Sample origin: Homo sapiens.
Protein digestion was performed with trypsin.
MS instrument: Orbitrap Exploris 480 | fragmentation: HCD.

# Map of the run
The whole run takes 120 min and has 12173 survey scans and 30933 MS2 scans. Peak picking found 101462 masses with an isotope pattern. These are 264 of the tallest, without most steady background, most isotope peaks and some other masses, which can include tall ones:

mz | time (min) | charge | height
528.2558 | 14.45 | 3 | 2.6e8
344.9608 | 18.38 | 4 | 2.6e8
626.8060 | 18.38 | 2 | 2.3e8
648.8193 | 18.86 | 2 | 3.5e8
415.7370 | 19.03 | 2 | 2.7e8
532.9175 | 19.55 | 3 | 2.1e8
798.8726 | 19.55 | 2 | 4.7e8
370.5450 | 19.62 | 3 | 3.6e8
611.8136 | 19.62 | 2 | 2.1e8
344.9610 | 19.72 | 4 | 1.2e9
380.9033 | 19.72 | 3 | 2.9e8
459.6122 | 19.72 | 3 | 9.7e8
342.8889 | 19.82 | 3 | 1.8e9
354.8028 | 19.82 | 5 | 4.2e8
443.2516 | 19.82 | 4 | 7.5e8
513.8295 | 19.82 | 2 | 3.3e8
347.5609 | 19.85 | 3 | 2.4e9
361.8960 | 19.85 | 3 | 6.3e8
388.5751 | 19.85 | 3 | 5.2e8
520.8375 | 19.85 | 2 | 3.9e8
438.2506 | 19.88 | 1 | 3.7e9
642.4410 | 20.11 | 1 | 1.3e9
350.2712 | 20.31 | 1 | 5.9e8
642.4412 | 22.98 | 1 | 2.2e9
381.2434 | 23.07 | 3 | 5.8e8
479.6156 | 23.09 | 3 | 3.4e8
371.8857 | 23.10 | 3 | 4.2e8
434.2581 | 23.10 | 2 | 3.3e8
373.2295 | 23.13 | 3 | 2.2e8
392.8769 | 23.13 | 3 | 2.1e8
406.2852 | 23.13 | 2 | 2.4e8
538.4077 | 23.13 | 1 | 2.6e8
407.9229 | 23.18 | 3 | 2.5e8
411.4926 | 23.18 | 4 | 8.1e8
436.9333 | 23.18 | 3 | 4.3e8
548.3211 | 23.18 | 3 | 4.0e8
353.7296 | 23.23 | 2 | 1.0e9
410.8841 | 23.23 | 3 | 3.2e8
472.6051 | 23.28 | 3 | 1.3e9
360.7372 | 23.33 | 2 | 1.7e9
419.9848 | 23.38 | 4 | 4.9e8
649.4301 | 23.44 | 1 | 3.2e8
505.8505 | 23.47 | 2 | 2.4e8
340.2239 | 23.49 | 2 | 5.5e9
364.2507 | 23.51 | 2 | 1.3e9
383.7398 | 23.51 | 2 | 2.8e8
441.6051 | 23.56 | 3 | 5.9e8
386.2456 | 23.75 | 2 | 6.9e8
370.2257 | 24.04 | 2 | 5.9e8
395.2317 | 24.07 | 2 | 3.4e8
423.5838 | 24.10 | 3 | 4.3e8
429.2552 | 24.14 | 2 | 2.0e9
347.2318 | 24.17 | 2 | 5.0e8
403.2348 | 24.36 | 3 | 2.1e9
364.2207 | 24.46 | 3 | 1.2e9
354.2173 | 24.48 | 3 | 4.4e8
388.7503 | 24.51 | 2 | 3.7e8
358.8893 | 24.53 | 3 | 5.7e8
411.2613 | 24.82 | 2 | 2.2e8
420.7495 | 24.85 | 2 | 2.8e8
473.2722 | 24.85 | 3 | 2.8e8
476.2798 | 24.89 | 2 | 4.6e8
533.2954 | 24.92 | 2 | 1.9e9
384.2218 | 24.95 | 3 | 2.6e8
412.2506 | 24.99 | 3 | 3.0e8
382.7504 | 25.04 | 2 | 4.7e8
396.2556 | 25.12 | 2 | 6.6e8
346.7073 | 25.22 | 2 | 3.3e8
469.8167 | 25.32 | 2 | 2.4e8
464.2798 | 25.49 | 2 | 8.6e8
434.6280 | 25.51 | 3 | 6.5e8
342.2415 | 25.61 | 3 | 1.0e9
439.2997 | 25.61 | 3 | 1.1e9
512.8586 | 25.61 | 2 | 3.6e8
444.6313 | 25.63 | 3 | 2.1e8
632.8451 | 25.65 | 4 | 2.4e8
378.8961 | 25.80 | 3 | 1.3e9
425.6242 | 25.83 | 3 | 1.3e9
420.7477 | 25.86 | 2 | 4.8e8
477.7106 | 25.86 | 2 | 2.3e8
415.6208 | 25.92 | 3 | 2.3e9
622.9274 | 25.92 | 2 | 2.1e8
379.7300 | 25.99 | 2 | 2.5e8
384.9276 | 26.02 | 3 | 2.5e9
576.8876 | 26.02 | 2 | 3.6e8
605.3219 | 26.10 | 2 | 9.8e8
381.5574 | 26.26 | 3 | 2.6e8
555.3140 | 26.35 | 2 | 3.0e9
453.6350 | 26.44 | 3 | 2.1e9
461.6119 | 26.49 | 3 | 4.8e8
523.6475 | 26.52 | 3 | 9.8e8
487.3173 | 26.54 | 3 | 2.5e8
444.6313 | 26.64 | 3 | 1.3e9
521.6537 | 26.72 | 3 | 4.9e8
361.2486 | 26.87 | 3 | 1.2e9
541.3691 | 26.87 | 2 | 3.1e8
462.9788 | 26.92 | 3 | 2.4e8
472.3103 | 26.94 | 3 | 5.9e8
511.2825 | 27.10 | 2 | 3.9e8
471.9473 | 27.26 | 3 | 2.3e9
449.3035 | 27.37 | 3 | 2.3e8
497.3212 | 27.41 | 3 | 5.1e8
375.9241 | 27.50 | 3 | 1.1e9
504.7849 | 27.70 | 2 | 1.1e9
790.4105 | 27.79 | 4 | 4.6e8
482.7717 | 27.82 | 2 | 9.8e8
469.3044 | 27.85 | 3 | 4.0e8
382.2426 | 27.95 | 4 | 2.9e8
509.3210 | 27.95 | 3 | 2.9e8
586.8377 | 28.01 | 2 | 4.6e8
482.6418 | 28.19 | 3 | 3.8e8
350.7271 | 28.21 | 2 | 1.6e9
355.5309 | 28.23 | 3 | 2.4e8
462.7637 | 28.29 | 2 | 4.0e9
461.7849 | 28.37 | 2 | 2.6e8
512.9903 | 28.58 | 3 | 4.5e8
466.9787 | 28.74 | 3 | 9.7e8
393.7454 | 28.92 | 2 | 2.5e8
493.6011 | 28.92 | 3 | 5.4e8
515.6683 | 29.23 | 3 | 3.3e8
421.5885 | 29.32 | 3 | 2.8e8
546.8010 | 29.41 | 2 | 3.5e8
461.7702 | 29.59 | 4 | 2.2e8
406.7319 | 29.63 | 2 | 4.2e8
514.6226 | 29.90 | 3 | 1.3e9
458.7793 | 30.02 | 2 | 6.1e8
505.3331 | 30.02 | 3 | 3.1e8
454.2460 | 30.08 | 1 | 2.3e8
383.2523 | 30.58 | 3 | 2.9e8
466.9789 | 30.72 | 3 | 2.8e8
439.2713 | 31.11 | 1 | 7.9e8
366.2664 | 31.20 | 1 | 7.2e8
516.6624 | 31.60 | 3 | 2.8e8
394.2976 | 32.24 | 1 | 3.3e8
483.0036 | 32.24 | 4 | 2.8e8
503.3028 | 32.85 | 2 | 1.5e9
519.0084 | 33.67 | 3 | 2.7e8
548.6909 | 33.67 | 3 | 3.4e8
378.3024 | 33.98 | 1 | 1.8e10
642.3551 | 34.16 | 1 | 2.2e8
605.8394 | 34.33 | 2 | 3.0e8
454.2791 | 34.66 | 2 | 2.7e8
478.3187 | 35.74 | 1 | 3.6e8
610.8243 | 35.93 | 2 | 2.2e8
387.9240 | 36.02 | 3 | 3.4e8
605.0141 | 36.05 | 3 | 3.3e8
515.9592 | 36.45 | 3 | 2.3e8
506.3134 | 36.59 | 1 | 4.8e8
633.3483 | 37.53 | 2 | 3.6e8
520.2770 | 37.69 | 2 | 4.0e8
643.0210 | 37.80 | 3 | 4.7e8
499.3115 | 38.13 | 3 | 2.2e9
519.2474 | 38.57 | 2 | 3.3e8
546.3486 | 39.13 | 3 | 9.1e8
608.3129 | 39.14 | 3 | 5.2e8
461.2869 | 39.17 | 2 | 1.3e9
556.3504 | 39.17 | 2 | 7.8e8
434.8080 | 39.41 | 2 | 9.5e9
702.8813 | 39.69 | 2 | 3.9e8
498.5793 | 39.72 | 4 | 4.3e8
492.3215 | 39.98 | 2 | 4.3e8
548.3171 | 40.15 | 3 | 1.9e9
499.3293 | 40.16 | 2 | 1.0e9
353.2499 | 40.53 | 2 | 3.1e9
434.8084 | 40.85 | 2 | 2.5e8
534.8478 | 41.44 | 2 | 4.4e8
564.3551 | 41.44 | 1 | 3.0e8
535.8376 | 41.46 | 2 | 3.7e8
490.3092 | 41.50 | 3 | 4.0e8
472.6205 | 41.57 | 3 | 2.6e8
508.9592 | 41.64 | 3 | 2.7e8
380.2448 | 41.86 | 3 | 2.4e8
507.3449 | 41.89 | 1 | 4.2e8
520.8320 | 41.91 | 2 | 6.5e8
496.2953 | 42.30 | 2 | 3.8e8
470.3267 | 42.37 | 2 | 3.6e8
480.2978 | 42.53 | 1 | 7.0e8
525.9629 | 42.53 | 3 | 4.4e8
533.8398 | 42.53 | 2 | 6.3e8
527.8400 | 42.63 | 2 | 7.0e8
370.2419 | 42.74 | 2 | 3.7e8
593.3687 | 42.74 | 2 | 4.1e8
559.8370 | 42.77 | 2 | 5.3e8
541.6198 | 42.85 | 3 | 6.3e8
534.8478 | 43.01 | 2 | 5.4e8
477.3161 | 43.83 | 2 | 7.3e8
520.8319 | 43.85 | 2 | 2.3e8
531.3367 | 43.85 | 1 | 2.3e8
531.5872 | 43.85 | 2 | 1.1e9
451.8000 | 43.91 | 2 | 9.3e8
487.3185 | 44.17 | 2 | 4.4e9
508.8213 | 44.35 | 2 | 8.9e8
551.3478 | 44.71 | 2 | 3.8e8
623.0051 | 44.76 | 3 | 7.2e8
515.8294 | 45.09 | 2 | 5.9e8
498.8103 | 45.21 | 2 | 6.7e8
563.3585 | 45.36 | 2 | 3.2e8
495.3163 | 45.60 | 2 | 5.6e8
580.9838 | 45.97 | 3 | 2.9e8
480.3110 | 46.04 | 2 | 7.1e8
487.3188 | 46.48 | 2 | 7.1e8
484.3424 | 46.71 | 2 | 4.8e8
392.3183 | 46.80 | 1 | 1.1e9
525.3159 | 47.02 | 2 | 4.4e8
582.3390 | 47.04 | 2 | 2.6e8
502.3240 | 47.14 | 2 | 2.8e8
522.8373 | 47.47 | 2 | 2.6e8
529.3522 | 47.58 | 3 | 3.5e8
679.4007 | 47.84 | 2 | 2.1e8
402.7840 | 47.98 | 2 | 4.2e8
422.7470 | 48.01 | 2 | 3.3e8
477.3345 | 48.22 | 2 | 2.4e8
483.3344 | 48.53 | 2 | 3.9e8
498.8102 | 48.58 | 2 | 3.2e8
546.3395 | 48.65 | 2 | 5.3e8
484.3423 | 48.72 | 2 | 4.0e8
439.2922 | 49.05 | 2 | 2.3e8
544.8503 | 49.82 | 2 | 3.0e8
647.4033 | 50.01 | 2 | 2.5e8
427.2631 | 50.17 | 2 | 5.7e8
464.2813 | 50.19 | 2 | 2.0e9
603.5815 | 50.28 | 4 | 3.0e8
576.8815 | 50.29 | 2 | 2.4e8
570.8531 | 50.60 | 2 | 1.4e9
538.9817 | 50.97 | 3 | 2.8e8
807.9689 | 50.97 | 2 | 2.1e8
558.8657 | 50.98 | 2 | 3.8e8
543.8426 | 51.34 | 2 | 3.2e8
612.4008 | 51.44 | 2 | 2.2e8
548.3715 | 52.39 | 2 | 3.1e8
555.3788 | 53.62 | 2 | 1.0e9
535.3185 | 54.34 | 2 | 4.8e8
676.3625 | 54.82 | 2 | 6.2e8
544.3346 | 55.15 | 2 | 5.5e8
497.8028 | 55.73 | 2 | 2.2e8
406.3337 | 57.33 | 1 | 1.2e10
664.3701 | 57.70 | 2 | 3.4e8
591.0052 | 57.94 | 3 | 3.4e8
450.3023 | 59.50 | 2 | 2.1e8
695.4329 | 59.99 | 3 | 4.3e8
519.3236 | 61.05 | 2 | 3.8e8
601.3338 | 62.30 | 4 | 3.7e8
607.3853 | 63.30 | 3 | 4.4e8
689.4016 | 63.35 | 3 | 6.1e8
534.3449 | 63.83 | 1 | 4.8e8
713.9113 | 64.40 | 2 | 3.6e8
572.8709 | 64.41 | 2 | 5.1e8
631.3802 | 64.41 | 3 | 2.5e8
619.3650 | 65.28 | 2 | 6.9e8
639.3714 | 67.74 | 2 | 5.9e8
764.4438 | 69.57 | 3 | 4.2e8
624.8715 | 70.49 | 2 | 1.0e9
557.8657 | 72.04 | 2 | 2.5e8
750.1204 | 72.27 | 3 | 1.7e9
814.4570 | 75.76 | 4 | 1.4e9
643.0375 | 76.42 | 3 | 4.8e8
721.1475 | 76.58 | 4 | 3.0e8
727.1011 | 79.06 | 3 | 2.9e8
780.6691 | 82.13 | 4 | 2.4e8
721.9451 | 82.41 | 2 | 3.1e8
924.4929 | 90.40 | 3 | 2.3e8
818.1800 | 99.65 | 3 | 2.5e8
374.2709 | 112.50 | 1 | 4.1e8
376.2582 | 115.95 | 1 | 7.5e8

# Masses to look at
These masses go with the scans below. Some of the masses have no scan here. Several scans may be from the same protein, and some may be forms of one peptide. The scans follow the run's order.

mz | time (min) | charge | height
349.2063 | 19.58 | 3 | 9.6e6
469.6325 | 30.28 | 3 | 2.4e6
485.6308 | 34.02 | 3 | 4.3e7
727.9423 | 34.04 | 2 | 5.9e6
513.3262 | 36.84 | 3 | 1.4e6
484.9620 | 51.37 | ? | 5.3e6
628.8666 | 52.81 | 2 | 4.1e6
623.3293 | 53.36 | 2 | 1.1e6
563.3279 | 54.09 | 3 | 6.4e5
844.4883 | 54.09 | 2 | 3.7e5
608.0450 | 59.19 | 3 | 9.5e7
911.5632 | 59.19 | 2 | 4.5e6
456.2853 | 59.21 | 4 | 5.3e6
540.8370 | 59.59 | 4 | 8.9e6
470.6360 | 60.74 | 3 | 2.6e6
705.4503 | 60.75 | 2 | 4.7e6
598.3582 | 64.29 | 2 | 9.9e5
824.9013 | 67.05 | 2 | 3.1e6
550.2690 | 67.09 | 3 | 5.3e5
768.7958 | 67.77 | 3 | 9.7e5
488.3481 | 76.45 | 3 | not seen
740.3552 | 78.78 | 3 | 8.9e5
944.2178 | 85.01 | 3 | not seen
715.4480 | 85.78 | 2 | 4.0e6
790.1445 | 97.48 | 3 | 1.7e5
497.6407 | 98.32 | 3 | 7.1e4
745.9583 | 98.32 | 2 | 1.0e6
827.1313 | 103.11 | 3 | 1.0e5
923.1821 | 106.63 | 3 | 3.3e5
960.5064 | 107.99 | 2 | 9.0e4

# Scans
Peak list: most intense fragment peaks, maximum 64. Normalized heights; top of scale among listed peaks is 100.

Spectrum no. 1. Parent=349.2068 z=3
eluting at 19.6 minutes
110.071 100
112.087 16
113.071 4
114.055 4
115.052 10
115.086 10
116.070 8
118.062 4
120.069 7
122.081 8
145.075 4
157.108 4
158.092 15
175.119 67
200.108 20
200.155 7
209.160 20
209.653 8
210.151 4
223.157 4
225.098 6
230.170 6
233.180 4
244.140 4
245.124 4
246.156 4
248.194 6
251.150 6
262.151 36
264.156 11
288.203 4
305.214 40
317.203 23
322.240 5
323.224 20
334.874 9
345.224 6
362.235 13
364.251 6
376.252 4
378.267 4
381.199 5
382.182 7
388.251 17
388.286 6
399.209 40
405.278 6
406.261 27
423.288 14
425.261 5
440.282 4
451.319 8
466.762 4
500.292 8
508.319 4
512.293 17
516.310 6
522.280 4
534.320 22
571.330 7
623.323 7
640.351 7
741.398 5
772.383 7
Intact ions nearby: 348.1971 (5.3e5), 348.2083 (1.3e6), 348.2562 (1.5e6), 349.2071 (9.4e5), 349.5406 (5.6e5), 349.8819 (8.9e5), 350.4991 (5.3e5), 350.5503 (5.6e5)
What it could be:
1. [TMTpro]-TGALHSR - fairly high
From: Forkhead box protein L2 (FOXL2, P58012)
Peak assignments: 175.119 -> y1 | 262.151 -> y2 | 399.209 -> y3 | 200.108 -> y3++ | 512.293 -> y4 | 640.351 -> y6 | 406.261 -> b1 | 534.320 -> b3 | 157.108 -> y1-H2O | 158.092 -> y1-NH3 | 244.140 -> y2-H2O | 245.124 -> y2-NH3 | 381.199 -> y3-H2O | 382.182 -> y3-NH3 | 623.323 -> y6-NH3 | 516.310 -> b3-H2O | 378.267 -> a1 | 225.098 -> int HS | 251.150 -> int LH | 110.071 -> imm. H | 112.087 -> imm. R-NH3 | 305.214 -> intact tag

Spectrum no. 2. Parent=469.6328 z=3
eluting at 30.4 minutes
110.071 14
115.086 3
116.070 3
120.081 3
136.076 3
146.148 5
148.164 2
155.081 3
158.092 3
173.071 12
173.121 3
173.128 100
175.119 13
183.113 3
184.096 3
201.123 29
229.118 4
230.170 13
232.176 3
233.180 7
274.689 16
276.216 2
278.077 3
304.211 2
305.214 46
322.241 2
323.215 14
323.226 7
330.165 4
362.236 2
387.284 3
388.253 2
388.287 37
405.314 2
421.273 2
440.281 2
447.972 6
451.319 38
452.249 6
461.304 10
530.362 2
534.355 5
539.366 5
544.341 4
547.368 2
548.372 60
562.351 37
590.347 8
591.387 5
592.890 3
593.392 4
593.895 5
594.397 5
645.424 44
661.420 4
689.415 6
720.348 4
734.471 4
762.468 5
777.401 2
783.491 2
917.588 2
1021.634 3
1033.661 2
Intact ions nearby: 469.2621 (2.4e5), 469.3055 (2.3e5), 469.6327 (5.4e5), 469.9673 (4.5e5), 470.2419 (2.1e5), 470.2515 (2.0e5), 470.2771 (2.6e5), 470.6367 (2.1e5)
What it could be:
1. TVEK[TMTpro]PPK[TMTpro] - fairly high
From: Spectrin beta chain, non-erythrocytic 1 (SPTBN1, Q01082) (or a close relative)
Peak assignments: 451.319 -> y1 | 548.372 -> y2 | 274.689 -> y2++ | 645.424 -> y3 | 323.215 -> y3++ | 539.366 -> y4++ | 201.123 -> b2 | 330.165 -> b3 | 762.468 -> b4 | 530.362 -> y2-H2O | 183.113 -> b2-H2O | 173.128 -> a2 | 734.471 -> a4 | 229.118 -> int VE | 534.355 -> int EK[TMTpro]-CO | 544.341 -> int EK[TMTpro]-H2O | 562.351 -> int EK[TMTpro] | 661.420 -> int VEK[TMTpro] | 305.214 -> intact tag

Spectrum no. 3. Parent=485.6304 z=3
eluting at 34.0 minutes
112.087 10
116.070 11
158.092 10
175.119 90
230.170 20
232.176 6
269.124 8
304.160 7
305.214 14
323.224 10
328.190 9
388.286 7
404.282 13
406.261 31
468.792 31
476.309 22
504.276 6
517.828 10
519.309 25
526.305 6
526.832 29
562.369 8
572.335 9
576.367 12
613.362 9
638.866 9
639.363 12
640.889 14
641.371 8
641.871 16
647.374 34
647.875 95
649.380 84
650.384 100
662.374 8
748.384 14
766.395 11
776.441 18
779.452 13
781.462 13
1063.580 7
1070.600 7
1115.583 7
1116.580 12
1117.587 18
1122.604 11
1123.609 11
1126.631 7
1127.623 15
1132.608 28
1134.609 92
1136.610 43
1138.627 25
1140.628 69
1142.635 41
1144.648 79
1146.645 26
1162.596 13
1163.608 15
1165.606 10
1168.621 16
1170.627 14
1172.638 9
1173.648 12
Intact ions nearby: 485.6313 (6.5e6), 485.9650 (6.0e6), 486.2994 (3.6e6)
What it could be:
1. [TMTpro]-VDK[TMTpro]TVER - high
From: Immunoglobulin heavy constant gamma 2 (IGHG2, P01859)
Peak assignments: 175.119 -> y1 | 304.160 -> y2 | 504.276 -> y4 | 468.792 -> y5++ | 526.305 -> y6++ | 404.282 -> b1 | 519.309 -> b2 | 476.309 -> b3++ | 526.832 -> b4++ | 576.367 -> b5++ | 640.889 -> b6++ | 158.092 -> y1-NH3 | 517.828 -> b4-H2O++ | 112.087 -> imm. R-NH3 | 305.214 -> intact tag

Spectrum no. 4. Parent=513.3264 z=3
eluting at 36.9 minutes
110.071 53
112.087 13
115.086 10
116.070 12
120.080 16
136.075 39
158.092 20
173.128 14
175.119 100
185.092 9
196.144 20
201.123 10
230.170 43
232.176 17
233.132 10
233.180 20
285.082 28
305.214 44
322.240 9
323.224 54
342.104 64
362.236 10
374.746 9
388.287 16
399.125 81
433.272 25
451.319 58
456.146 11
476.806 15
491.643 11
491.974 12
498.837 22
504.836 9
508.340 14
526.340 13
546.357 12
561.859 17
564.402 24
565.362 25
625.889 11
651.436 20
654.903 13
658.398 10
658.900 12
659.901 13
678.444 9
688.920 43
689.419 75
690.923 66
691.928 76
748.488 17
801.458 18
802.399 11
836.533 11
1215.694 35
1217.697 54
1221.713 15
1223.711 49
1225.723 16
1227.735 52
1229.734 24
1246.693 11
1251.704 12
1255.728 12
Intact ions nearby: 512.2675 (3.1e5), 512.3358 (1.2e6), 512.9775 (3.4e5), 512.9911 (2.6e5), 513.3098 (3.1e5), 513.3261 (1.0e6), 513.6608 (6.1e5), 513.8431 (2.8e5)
What it could be:
1. [TMTpro]-K[TMTpro]TNVAQIR - fairly high
From: AMP deaminase 3 (AMPD3, Q01432)
Peak assignments: 175.119 -> y1 | 801.458 -> y7 | 476.806 -> b3++ | 526.340 -> b4++ | 561.859 -> b5++ | 625.889 -> b6++ | 158.092 -> y1-NH3 | 112.087 -> imm. R-NH3 | 305.214 -> intact tag

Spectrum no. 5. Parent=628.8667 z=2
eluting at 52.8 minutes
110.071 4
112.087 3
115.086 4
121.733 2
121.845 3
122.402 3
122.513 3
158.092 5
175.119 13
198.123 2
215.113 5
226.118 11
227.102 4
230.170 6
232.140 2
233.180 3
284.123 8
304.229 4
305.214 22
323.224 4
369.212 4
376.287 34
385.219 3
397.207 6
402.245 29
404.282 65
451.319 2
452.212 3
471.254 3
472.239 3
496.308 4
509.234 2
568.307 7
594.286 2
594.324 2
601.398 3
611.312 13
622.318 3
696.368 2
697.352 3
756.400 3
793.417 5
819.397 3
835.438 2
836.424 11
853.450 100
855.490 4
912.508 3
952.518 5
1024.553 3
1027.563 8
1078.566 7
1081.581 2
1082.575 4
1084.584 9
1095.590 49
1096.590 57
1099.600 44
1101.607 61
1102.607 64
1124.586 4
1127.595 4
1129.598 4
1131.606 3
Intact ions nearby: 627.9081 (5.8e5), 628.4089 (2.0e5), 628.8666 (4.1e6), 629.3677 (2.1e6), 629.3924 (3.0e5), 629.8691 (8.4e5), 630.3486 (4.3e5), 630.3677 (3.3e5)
What it could be:
1. [TMTpro]-VPQPEGLGR - high
From: Isoform 4 of Plectin (PLEC, Q15149-4)
Peak assignments: 175.119 -> y1 | 232.140 -> y2 | 402.245 -> y4 | 756.400 -> y7 | 853.450 -> y8 | 404.282 -> b1 | 855.490 -> b5 | 912.508 -> b6 | 158.092 -> y1-NH3 | 215.113 -> y2-NH3 | 385.219 -> y4-NH3 | 611.312 -> y6-NH3 | 835.438 -> y8-H2O | 836.424 -> y8-NH3 | 376.287 -> a1 | 601.398 -> a3 | 284.123 -> int PEG | 397.207 -> int PEGL | 452.212 -> int PQPE | 509.234 -> int PQPEG | 622.318 -> int PQPEGL | 112.087 -> imm. R-NH3 | 305.214 -> intact tag

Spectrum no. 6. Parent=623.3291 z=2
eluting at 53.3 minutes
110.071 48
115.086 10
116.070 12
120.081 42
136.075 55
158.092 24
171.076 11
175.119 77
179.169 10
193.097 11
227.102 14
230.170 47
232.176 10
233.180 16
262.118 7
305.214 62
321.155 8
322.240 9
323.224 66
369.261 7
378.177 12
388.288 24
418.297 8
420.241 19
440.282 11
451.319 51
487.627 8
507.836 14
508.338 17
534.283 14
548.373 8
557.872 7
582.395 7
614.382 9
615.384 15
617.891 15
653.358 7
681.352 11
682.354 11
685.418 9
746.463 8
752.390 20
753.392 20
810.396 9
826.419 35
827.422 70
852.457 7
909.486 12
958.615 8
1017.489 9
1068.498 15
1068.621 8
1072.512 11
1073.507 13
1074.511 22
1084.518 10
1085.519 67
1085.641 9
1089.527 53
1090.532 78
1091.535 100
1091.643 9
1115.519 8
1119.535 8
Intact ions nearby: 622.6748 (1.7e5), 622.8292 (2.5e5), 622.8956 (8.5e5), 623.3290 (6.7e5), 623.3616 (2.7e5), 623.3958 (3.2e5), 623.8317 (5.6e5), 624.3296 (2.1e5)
What it could be:
1. [TMTpro]-N[Deamidated]NFAVGYR - high
From: Non-selective voltage-gated ion channel VDAC2 (VDAC2, P45880)
Peak assignments: 175.119 -> y1 | 826.419 -> y7 | 420.241 -> b1 | 534.283 -> b2 | 681.352 -> b3 | 752.390 -> b4 | 158.092 -> y1-NH3 | 321.155 -> y2-NH3 | 378.177 -> y3-NH3 | 653.358 -> a3 | 120.081 -> imm. F | 136.075 -> imm. Y | 305.214 -> intact tag

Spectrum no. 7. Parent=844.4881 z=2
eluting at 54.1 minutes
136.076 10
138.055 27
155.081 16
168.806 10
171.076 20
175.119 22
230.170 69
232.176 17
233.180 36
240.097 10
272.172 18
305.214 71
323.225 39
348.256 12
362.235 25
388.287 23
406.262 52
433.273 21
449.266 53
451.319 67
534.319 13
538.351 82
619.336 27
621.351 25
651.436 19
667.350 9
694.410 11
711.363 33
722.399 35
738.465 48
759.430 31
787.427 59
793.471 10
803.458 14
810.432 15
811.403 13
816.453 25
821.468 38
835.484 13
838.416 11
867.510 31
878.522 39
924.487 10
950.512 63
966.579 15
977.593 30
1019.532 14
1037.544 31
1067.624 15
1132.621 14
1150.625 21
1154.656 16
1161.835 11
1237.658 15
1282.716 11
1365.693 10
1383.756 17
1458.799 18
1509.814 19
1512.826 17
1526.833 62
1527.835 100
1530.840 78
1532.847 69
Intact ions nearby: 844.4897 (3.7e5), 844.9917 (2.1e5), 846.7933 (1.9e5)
What it could be:
1. [TMTpro]-TQSTVESLSK[TMTpro] - high
From: Glycerol kinase (GK, P32189) (or a close relative)
Peak assignments: 451.319 -> y1 | 538.351 -> y2 | 651.436 -> y3 | 738.465 -> y4 | 867.510 -> y5 | 966.579 -> y6 | 1067.624 -> y7 | 1154.656 -> y8 | 1282.716 -> y9 | 406.262 -> b1 | 534.319 -> b2 | 621.351 -> b3 | 722.399 -> b4 | 821.468 -> b5 | 950.512 -> b6 | 1037.544 -> b7 | 1150.625 -> b8 | 1237.658 -> b9 | 803.458 -> b5-H2O | 1019.532 -> b7-H2O | 1132.621 -> b8-H2O | 793.471 -> a5 | 835.484 -> precursor-H2O++ | 305.214 -> intact tag

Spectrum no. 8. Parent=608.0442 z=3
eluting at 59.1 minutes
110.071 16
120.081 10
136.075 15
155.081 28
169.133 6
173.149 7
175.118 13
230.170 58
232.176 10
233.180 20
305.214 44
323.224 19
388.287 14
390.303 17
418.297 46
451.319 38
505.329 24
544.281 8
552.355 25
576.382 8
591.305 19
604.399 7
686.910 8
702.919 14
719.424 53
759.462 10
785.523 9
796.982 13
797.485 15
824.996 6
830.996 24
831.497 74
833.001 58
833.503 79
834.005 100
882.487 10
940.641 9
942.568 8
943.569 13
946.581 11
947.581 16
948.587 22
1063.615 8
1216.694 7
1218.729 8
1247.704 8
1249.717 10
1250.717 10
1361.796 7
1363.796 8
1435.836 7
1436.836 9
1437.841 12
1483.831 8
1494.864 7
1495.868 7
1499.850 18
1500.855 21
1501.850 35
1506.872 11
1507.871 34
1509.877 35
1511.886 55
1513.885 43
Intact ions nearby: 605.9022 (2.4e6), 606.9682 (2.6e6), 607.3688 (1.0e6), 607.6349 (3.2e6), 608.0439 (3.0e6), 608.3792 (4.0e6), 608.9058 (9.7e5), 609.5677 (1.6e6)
What it could be:
1. [TMTpro]-LSVDYGK[TMTpro]K[TMTpro] - high
From: Tubulin alpha-1B chain (TUBA1B, P68363) (or a close relative)
Peak assignments: 451.319 -> y1 | 940.641 -> y3 | 552.355 -> y4++ | 1218.729 -> y5 | 702.919 -> y7++ | 418.297 -> b1 | 505.329 -> b2 | 604.399 -> b3 | 719.424 -> b4 | 882.487 -> b5 | 390.303 -> a1 | 136.075 -> imm. Y | 305.214 -> intact tag

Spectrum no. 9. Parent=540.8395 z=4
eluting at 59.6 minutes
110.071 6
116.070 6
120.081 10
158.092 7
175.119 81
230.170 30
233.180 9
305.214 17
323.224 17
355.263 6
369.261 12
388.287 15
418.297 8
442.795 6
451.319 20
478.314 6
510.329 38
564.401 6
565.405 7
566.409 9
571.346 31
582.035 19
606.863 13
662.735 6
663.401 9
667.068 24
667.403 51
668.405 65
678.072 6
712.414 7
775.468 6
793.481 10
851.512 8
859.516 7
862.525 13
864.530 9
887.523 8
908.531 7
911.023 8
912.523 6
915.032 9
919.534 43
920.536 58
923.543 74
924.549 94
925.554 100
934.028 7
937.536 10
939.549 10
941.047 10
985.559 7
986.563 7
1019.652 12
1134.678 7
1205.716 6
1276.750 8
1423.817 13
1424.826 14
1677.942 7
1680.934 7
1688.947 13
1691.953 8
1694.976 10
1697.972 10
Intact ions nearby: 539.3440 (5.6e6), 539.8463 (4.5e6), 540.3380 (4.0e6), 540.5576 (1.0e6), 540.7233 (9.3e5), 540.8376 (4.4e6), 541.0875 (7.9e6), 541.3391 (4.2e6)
What it could be:
1. [TMTpro]-K[TMTpro]FAADAVK[TMTpro]LER - high
From: Transaldolase (TALDO1, P37837)
Peak assignments: 175.119 -> y1 | 1019.652 -> y6 | 510.329 -> y6++ | 1134.678 -> y7 | 1205.716 -> y8 | 1276.750 -> y9 | 1423.817 -> y10 | 712.414 -> y10++ | 369.261 -> b1++ | 442.795 -> b2++ | 478.314 -> b3++ | 571.346 -> b5++ | 606.863 -> b6++ | 582.035 -> b8+++ | 158.092 -> y1-NH3 | 120.081 -> imm. F | 305.214 -> intact tag | 1424.826 -> y10 iso1

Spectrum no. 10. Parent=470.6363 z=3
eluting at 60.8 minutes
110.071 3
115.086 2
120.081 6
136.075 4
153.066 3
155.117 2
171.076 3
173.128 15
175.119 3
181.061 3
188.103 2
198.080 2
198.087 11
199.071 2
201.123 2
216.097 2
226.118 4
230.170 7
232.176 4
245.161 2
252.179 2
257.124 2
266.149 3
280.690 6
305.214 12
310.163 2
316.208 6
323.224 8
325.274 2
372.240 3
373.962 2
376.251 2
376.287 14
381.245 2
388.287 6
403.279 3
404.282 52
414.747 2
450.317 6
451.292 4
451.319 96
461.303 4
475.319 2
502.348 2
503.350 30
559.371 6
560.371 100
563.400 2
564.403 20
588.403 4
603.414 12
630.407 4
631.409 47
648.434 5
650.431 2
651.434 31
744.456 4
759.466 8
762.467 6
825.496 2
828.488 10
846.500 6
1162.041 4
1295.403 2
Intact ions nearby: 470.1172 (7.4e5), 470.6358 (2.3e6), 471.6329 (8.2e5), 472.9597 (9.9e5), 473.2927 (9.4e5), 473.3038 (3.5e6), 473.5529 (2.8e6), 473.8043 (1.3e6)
What it could be:
1. [TMTpro]-VVGAQSLK[TMTpro] - high
From: 6-phosphogluconate dehydrogenase, decarboxylating (PGD, P52209)
Peak assignments: 451.319 -> y1 | 564.403 -> y2 | 651.434 -> y3 | 404.282 -> b1 | 503.350 -> b2 | 560.371 -> b3 | 631.409 -> b4 | 759.466 -> b5 | 846.500 -> b6 | 762.467 -> y4-NH3 | 381.245 -> y4-H2O++ | 828.488 -> b6-H2O | 376.287 -> a1 | 603.414 -> a4 | 173.128 -> int SL-CO | 188.103 -> int QS-CO | 198.087 -> int QS-H2O | 201.123 -> int SL | 216.097 -> int QS | 257.124 -> int GAQ | 305.214 -> intact tag

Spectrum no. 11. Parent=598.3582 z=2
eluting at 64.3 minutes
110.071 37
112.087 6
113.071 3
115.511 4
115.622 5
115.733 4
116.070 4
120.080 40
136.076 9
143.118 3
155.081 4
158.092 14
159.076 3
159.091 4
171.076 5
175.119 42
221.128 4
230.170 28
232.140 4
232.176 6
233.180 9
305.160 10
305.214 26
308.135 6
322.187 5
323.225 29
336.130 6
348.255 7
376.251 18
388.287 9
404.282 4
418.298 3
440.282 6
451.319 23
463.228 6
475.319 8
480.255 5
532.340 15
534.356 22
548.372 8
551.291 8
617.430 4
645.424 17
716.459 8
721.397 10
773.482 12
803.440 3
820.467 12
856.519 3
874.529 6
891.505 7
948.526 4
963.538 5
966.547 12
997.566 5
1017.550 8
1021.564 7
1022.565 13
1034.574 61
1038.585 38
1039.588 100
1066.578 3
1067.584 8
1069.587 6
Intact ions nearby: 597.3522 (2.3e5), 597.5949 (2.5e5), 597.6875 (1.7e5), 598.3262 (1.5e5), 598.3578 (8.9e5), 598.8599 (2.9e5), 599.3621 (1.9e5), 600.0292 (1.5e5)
What it could be:
1. [TMTpro]-AVGLAGTFR - high
From: Collagen alpha-1(XVIII) chain (COL18A1, P39060)
Peak assignments: 175.119 -> y1 | 322.187 -> y2 | 480.255 -> y4 | 551.291 -> y5 | 721.397 -> y7 | 820.467 -> y8 | 376.251 -> b1 | 475.319 -> b2 | 532.340 -> b3 | 645.424 -> b4 | 716.459 -> b5 | 773.482 -> b6 | 874.529 -> b7 | 158.092 -> y1-NH3 | 305.160 -> y2-NH3 | 463.228 -> y4-NH3 | 803.440 -> y8-NH3 | 856.519 -> b7-H2O | 348.255 -> a1 | 617.430 -> a4 | 112.087 -> imm. R-NH3 | 120.080 -> imm. F | 305.214 -> intact tag

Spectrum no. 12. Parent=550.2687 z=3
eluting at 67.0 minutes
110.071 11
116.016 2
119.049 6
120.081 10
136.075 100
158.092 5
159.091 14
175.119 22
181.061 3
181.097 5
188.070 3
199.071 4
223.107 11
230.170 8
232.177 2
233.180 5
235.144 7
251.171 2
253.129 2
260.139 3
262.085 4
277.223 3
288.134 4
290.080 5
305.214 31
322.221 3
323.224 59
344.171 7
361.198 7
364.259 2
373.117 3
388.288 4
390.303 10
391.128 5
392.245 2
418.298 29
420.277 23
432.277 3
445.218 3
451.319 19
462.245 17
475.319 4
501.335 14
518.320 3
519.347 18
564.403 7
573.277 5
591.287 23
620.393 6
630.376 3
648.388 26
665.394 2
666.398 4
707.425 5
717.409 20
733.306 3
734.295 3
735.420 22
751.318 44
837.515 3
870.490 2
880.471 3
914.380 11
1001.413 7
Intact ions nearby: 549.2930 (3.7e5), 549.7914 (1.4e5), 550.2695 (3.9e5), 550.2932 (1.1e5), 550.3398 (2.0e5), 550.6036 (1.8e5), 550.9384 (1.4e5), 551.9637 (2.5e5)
What it could be:
1. [TMTpro]-LTESYC[Carbamidomethyl]ETWR - high
From: Collagen alpha-1(XVIII) chain (COL18A1, P39060)
Peak assignments: 175.119 -> y1 | 361.198 -> y2 | 462.245 -> y3 | 591.287 -> y4 | 751.318 -> y5 | 914.380 -> y6 | 1001.413 -> y7 | 418.298 -> b1 | 519.347 -> b2 | 648.388 -> b3 | 735.420 -> b4 | 158.092 -> y1-NH3 | 344.171 -> y2-NH3 | 445.218 -> y3-NH3 | 573.277 -> y4-H2O | 733.306 -> y5-H2O | 734.295 -> y5-NH3 | 501.335 -> b2-H2O | 630.376 -> b3-H2O | 717.409 -> b4-H2O | 880.471 -> b5-H2O | 390.303 -> a1 | 620.393 -> a3 | 707.425 -> a4 | 260.139 -> int TW-CO | 262.085 -> int C[Carbamidomethyl]E-CO | 288.134 -> int TW | 290.080 -> int C[Carbamidomethyl]E | 373.117 -> int C[Carbamidomethyl]ET-H2O | 391.128 -> int C[Carbamidomethyl]ET | 136.075 -> imm. Y | 159.091 -> imm. W | 305.214 -> intact tag

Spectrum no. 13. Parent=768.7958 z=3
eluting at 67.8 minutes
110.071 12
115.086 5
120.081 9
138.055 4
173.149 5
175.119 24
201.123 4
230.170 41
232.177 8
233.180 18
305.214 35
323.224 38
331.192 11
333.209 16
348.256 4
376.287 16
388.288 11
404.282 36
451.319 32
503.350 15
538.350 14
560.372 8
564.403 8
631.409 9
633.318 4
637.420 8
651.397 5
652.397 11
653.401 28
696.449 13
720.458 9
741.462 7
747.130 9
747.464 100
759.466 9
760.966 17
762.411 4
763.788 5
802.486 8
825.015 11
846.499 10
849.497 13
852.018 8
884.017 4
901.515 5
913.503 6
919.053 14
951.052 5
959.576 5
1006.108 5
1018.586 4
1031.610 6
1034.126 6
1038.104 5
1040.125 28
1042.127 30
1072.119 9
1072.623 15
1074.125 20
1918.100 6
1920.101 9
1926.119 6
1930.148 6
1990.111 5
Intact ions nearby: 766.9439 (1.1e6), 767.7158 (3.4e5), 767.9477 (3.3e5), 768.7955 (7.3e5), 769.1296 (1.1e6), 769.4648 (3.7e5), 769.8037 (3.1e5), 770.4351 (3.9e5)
Against scan 10, this peptide measures about 894.48 Da heavier. The peaks in common include that scan's b1, b2, b3, b4, b5, b6 and y1.
What it could be:
1. [TMTpro]-VVGAQSLK[TMTpro]EM[Oxidation]VSK[TMTpro] - high
From: 6-phosphogluconate dehydrogenase, decarboxylating (PGD, P52209)
Peak assignments: 451.319 -> y1 | 538.350 -> y2 | 637.420 -> y3 | 913.503 -> y5 | 901.515 -> y11++ | 951.052 -> y12++ | 404.282 -> b1 | 503.350 -> b2 | 560.372 -> b3 | 631.409 -> b4 | 759.466 -> b5 | 846.499 -> b6 | 959.576 -> b7 | 696.449 -> b8++ | 760.966 -> b9++ | 884.017 -> b11++ | 720.458 -> y4-CH4SO | 849.497 -> y5-CH4SO | 919.053 -> y12-CH4SO++ | 741.462 -> b5-H2O | 376.287 -> a1 | 747.464 -> precursor-CH4SO+++ | 305.214 -> intact tag

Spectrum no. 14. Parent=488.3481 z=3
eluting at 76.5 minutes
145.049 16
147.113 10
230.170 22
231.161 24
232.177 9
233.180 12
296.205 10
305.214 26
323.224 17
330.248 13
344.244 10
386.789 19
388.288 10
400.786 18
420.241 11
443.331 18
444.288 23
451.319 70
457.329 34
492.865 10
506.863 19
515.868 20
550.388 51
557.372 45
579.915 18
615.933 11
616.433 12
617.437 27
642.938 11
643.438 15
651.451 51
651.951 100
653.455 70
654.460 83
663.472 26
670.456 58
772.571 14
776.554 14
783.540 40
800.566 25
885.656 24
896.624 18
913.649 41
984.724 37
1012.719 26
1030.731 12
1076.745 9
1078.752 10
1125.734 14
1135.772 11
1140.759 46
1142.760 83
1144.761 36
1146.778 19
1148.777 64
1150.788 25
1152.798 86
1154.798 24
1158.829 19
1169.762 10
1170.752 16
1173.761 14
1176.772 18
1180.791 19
What it could be:
1. [TMTpro]-RIILLVK[TMTpro] - high
From: 6-phosphogluconate dehydrogenase, decarboxylating (PGD, P52209)
Peak assignments: 451.319 -> y1 | 550.388 -> y2 | 663.472 -> y3 | 776.554 -> y4 | 231.161 -> b1++ | 344.244 -> b3++ | 800.566 -> b4 | 400.786 -> b4++ | 913.649 -> b5 | 457.329 -> b5++ | 1012.719 -> b6 | 506.863 -> b6++ | 557.372 -> b2-NH3 | 670.456 -> b3-NH3 | 783.540 -> b4-NH3 | 896.624 -> b5-NH3 | 772.571 -> a4 | 885.656 -> a5 | 984.724 -> a6 | 305.214 -> intact tag

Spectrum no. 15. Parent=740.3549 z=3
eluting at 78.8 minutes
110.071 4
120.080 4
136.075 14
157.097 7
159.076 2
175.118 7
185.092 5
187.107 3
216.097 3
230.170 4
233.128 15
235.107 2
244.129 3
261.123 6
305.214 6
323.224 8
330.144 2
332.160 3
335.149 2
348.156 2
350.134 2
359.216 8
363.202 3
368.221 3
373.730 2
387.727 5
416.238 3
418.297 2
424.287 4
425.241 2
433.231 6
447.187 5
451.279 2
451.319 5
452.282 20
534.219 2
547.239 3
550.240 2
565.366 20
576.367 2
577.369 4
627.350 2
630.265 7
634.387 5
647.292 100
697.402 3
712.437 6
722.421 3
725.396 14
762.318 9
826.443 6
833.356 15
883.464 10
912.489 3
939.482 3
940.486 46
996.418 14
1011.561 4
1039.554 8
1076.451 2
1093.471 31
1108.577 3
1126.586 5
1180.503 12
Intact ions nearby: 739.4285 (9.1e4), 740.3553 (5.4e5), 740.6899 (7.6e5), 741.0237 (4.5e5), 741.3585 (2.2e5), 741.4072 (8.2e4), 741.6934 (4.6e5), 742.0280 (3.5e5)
What it could be:
1. [TMTpro]-FLC[Carbamidomethyl]TGGVSPYADPNTC[Carbamidomethyl]R - high
From: Complement factor B (CFB, P00751)
Peak assignments: 175.118 -> y1 | 335.149 -> y2 | 550.240 -> y4 | 647.292 -> y5 | 762.318 -> y6 | 833.356 -> y7 | 996.418 -> y8 | 1093.471 -> y9 | 547.239 -> y9++ | 1180.503 -> y10 | 452.282 -> b1 | 565.366 -> b2 | 725.396 -> b3 | 826.443 -> b4 | 883.464 -> b5 | 940.486 -> b6 | 1039.554 -> b7 | 1126.586 -> b8 | 630.265 -> y5-NH3 | 1076.451 -> y9-NH3 | 1108.577 -> b8-H2O | 424.287 -> a1 | 697.402 -> a3 | 912.489 -> a6 | 1011.561 -> a7 | 157.097 -> int GV | 159.076 -> int TG | 185.092 -> int SP | 187.107 -> int VS | 216.097 -> int NT | 233.128 -> int PY-CO | 235.107 -> int YA | 244.129 -> int GVS | 261.123 -> int PY | 330.144 -> int SPY-H2O | 332.160 -> int PYA | 348.156 -> int SPY | 350.134 -> int YAD | 447.187 -> int PYAD | 120.080 -> imm. F | 136.075 -> imm. Y | 305.214 -> intact tag

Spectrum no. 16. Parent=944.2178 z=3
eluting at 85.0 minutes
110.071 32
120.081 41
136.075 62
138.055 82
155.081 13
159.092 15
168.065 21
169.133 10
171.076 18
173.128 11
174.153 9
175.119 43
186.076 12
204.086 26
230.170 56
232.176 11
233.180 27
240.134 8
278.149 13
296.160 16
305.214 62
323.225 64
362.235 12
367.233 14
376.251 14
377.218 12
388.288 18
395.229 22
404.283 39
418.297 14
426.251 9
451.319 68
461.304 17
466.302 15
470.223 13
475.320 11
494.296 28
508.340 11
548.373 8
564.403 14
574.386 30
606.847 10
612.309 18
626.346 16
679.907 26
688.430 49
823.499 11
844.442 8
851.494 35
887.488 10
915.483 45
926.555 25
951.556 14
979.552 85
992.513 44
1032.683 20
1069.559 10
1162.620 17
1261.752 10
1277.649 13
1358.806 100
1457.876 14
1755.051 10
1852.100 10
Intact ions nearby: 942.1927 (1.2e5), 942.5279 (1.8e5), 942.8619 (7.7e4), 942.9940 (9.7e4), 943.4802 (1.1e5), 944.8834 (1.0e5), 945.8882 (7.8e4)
What it could be:
1. [TMTpro]-VGINYQPPTVVPGGD[Methyl]LAK[TMTpro]VQR - medium
From: Tubulin alpha-1B chain (TUBA1B, P68363) (or a close relative), if the peptide is right
Peak assignments: 175.119 -> y1 | 1261.752 -> y9 | 1358.806 -> y10 | 679.907 -> y10++ | 1457.876 -> y11 | 1755.051 -> y14 | 1852.100 -> y15 | 926.555 -> y15++ | 404.283 -> b1 | 461.304 -> b2 | 574.386 -> b3 | 688.430 -> b4 | 851.494 -> b5 | 979.552 -> b6 | 823.499 -> a5 | 951.556 -> a6 | 278.149 -> int PPT-H2O | 296.160 -> int PPT | 395.229 -> int PPTV | 494.296 -> int PPTVV | 136.075 -> imm. Y | 305.214 -> intact tag

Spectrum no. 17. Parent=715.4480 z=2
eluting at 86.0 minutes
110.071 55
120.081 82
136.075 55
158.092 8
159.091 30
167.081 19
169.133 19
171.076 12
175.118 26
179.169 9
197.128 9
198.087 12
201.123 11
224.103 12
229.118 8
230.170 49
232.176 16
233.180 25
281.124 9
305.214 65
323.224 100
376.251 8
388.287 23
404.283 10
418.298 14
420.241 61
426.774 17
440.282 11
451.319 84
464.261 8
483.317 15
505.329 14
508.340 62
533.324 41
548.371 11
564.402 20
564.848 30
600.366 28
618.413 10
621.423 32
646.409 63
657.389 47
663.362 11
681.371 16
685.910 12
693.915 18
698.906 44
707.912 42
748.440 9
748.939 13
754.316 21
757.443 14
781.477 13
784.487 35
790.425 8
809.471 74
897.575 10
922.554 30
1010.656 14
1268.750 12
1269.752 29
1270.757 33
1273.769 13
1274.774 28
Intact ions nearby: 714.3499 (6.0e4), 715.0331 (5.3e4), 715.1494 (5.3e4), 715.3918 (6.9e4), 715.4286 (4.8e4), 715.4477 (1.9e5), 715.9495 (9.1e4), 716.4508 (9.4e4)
What it could be:
1. [TMTpro]-DLLYIGK[TMTpro] - high
From: Complement factor B (CFB, P00751)
Peak assignments: 451.319 -> y1 | 508.340 -> y2 | 621.423 -> y3 | 784.487 -> y4 | 897.575 -> y5 | 1010.656 -> y6 | 420.241 -> b1 | 533.324 -> b2 | 646.409 -> b3 | 809.471 -> b4 | 922.554 -> b5 | 505.329 -> a2 | 618.413 -> a3 | 781.477 -> a4 | 136.075 -> imm. Y | 305.214 -> intact tag

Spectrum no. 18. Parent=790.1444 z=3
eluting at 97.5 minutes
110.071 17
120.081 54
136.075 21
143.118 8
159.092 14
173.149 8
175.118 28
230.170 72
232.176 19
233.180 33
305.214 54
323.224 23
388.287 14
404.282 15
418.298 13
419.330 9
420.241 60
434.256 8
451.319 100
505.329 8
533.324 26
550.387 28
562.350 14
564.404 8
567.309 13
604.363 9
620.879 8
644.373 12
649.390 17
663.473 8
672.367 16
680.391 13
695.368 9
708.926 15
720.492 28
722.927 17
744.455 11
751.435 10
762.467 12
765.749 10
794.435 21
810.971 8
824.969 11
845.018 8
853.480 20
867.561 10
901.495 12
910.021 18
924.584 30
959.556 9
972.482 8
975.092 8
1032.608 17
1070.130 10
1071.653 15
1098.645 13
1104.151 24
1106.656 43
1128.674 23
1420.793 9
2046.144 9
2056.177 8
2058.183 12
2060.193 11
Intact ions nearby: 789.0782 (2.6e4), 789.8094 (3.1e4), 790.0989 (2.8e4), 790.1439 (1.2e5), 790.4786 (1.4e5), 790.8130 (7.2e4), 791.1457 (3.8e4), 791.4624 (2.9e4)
What it could be: unassigned

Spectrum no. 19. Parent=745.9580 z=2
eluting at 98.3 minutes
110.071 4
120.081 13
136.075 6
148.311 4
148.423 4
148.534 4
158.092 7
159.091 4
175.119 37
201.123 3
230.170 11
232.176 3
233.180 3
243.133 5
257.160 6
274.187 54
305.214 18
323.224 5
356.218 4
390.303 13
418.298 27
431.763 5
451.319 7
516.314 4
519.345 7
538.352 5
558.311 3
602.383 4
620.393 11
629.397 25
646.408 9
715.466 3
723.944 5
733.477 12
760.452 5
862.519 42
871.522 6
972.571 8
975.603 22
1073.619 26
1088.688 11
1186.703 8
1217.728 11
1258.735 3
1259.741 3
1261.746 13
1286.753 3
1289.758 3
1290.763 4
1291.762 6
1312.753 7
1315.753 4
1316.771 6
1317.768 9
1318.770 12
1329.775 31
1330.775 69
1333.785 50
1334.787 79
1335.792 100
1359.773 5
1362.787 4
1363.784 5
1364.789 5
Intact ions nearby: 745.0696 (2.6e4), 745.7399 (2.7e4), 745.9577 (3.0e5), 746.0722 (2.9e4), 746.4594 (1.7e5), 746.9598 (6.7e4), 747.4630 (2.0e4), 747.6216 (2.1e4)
What it could be:
1. [TMTpro]-LTTLELLEVR - high
From: Spectrin beta chain, non-erythrocytic 1 (SPTBN1, Q01082)
Peak assignments: 175.119 -> y1 | 274.187 -> y2 | 516.314 -> y4 | 629.397 -> y5 | 871.522 -> y7 | 972.571 -> y8 | 1073.619 -> y9 | 418.298 -> b1 | 519.345 -> b2 | 620.393 -> b3 | 733.477 -> b4 | 862.519 -> b5 | 975.603 -> b6 | 1088.688 -> b7 | 1217.728 -> b8 | 158.092 -> y1-NH3 | 257.160 -> y2-NH3 | 602.383 -> b3-H2O | 715.466 -> b4-H2O | 390.303 -> a1 | 356.218 -> int LEL | 305.214 -> intact tag

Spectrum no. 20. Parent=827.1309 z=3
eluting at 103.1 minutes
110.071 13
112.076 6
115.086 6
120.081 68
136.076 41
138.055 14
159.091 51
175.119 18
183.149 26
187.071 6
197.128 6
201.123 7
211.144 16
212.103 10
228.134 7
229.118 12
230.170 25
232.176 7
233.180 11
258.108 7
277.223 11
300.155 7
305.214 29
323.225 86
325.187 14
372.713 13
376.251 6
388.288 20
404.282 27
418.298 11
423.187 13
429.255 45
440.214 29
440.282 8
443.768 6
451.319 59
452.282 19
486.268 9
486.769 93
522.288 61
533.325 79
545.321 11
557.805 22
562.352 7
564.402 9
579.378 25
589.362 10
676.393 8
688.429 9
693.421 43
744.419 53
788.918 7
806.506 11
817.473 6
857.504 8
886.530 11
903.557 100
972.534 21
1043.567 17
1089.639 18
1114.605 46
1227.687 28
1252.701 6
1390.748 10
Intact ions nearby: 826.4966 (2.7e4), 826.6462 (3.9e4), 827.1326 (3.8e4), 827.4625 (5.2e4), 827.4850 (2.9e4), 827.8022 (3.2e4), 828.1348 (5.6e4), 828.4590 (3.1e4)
What it could be:
1. [TMTpro]-VEPNLDAALYWPLNQK[TMTpro] - high
From: Matrix metalloproteinase-19 (MMP19, Q99542)
Peak assignments: 451.319 -> y1 | 579.378 -> y2 | 693.421 -> y3 | 806.506 -> y4 | 903.557 -> y5 | 452.282 -> y5++ | 1089.639 -> y6 | 545.321 -> y6++ | 1252.701 -> y7 | 404.282 -> b1 | 533.325 -> b2 | 744.419 -> b4 | 857.504 -> b5 | 972.534 -> b6 | 1043.567 -> b7 | 1114.605 -> b8 | 1227.687 -> b9 | 1390.748 -> b10 | 562.352 -> y2-NH3 | 676.393 -> y3-NH3 | 886.530 -> y5-NH3 | 443.768 -> y5-NH3++ | 183.149 -> int PL-CO | 187.071 -> int DA | 201.123 -> int LD-CO | 211.144 -> int PL | 212.103 -> int PN | 228.134 -> int NL | 229.118 -> int LD | 258.108 -> int DAA | 300.155 -> int LDA | 325.187 -> int PNL | 440.214 -> int PNLD | 136.076 -> imm. Y | 159.091 -> imm. W | 305.214 -> intact tag

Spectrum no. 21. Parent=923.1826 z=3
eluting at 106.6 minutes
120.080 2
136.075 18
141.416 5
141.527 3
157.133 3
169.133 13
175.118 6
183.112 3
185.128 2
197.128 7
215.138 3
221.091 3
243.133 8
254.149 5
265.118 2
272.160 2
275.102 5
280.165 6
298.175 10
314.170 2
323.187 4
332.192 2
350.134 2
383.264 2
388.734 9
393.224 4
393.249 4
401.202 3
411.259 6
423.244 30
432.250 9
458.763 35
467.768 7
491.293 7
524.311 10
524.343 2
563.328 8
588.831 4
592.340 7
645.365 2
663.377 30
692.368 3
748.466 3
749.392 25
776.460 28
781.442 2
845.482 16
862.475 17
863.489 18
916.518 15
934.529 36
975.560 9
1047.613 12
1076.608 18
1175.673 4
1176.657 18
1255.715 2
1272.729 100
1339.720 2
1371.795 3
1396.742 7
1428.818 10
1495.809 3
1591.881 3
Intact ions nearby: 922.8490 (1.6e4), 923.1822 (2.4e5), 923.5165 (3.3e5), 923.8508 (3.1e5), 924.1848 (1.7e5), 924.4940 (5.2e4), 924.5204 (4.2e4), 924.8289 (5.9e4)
What it could be:
1. [TMTpro]-WTAISALEYGVPVTLIGEAVFAR - high
From: 6-phosphogluconate dehydrogenase, decarboxylating (PGD, P52209)
Peak assignments: 175.118 -> y1 | 393.224 -> y3 | 563.328 -> y5 | 692.368 -> y6 | 749.392 -> y7 | 862.475 -> y8 | 975.560 -> y9 | 1076.608 -> y10 | 1175.673 -> y11 | 1272.729 -> y12 | 1371.795 -> y13 | 1428.818 -> y14 | 1591.881 -> y15 | 491.293 -> b1 | 592.340 -> b2 | 663.377 -> b3 | 776.460 -> b4 | 863.489 -> b5 | 934.529 -> b6 | 1047.613 -> b7 | 1176.657 -> b8 | 1339.720 -> b9 | 1396.742 -> b10 | 1495.809 -> b11 | 645.365 -> b3-H2O | 845.482 -> b5-H2O | 916.518 -> b6-H2O | 748.466 -> a4 | 157.133 -> int AI-CO | 169.133 -> int VP-CO | 185.128 -> int AI | 197.128 -> int VP | 215.138 -> int TL | 221.091 -> int YG | 243.133 -> int LE | 254.149 -> int GVP | 272.160 -> int AIS | 280.165 -> int PVT-H2O | 298.175 -> int PVT | 314.170 -> int ALE | 350.134 -> int EYG | 401.202 -> int SALE | 411.259 -> int PVTL | 524.343 -> int PVTLI | 120.080 -> imm. F | 136.075 -> imm. Y

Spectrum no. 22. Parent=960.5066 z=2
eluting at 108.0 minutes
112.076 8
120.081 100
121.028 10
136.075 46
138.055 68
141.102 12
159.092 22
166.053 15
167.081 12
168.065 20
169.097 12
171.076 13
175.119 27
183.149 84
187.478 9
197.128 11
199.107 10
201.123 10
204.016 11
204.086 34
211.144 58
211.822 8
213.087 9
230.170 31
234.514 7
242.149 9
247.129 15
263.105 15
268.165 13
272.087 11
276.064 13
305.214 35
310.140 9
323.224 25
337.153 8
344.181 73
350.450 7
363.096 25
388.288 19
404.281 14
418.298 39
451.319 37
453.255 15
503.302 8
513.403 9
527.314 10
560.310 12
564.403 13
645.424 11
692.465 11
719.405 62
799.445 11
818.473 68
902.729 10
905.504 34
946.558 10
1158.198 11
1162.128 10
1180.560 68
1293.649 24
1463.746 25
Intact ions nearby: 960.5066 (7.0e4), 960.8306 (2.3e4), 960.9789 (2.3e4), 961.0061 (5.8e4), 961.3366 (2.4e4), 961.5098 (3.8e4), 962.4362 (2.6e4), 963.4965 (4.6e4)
What it could be:
1. [TMTpro]-LWDVSC[Carbamidomethyl]DLLGLPID - high
From: Retinol dehydrogenase 11 (RDH11, Q8TC12)
Peak assignments: 247.129 -> y2 | 344.181 -> y3 | 418.298 -> b1 | 719.405 -> b3 | 818.473 -> b4 | 905.504 -> b5 | 1180.560 -> b7 | 1293.649 -> b8 | 1463.746 -> b10 | 268.165 -> int GLP | 363.096 -> int SC[Carbamidomethyl]D | 159.092 -> imm. W | 305.214 -> intact tag

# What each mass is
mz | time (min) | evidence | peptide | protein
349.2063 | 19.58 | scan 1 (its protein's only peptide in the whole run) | [TMTpro]-TGALHSR | FOXL2 (rests on one peptide)
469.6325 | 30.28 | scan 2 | TVEK[TMTpro]PPK[TMTpro] | SPTBN1 (or a close relative)
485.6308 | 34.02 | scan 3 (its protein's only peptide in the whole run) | [TMTpro]-VDK[TMTpro]TVER | IGHG2 (rests on one peptide)
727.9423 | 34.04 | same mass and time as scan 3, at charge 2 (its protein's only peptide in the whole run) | [TMTpro]-VDK[TMTpro]TVER | IGHG2 (rests on one peptide)
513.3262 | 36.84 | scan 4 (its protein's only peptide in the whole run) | [TMTpro]-K[TMTpro]TNVAQIR | AMPD3 (rests on one peptide)
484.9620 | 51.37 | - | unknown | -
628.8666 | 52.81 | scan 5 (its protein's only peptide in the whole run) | [TMTpro]-VPQPEGLGR | PLEC (rests on one peptide)
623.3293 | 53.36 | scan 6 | [TMTpro]-N[Deamidated]NFAVGYR | VDAC2
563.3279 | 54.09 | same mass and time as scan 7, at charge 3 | [TMTpro]-TQSTVESLSK[TMTpro] | GK (or a close relative)
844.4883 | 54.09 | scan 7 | [TMTpro]-TQSTVESLSK[TMTpro] | GK (or a close relative)
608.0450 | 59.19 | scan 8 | [TMTpro]-LSVDYGK[TMTpro]K[TMTpro] | TUBA1B (or a close relative)
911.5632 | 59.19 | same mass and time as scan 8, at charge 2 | [TMTpro]-LSVDYGK[TMTpro]K[TMTpro] | TUBA1B (or a close relative)
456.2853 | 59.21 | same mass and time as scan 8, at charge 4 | [TMTpro]-LSVDYGK[TMTpro]K[TMTpro] | TUBA1B (or a close relative)
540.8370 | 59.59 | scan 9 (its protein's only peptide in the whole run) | [TMTpro]-K[TMTpro]FAADAVK[TMTpro]LER | TALDO1 (rests on one peptide)
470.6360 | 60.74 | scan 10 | [TMTpro]-VVGAQSLK[TMTpro] | PGD
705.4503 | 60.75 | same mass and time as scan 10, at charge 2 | [TMTpro]-VVGAQSLK[TMTpro] | PGD
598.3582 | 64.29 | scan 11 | [TMTpro]-AVGLAGTFR | COL18A1
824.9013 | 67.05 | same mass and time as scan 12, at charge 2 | [TMTpro]-LTESYC[Carbamidomethyl]ETWR | COL18A1
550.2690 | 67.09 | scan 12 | [TMTpro]-LTESYC[Carbamidomethyl]ETWR | COL18A1
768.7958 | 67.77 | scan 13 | [TMTpro]-VVGAQSLK[TMTpro]EM[Oxidation]VSK[TMTpro] | PGD
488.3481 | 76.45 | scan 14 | [TMTpro]-RIILLVK[TMTpro] | PGD
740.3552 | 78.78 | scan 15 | [TMTpro]-FLC[Carbamidomethyl]TGGVSPYADPNTC[Carbamidomethyl]R | CFB
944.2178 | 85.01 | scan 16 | [TMTpro]-VGINYQPPTVVPGGD[Methyl]LAK[TMTpro]VQR (uncertain) | TUBA1B (or a close relative), if the peptide is right
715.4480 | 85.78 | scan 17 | [TMTpro]-DLLYIGK[TMTpro] | CFB
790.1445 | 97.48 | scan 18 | unknown | -
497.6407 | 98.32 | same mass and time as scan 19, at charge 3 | [TMTpro]-LTTLELLEVR | SPTBN1
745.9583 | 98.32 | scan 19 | [TMTpro]-LTTLELLEVR | SPTBN1
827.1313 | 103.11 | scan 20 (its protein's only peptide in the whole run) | [TMTpro]-VEPNLDAALYWPLNQK[TMTpro] | MMP19 (rests on one peptide)
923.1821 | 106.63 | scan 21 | [TMTpro]-WTAISALEYGVPVTLIGEAVFAR | PGD
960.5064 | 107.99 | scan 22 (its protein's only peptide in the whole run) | [TMTpro]-LWDVSC[Carbamidomethyl]DLLGLPID | RDH11 (rests on one peptide)

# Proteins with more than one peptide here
- Scans 2 and 19: 2 peptides of Spectrin beta chain, non-erythrocytic 1 (SPTBN1, Q01082). These scans cover residues 349-355 and 2079-2088 of its 2364 residues. 1 of the peptides could also come from a close relative.
- Scans 10, 13, 14 and 21: 4 peptides of 6-phosphogluconate dehydrogenase, decarboxylating (PGD, P52209). These scans cover residues 52-64, 70-76 and 266-288 of its 483 residues.
- Scans 11 and 12: 2 peptides of Collagen alpha-1(XVIII) chain (COL18A1, P39060). These scans cover residues 1610-1618 and 1701-1710 of its 1754 residues.
- Scans 15 and 17: 2 peptides of Complement factor B (CFB, P00751). These scans cover residues 407-413 and 680-696 of its 764 residues.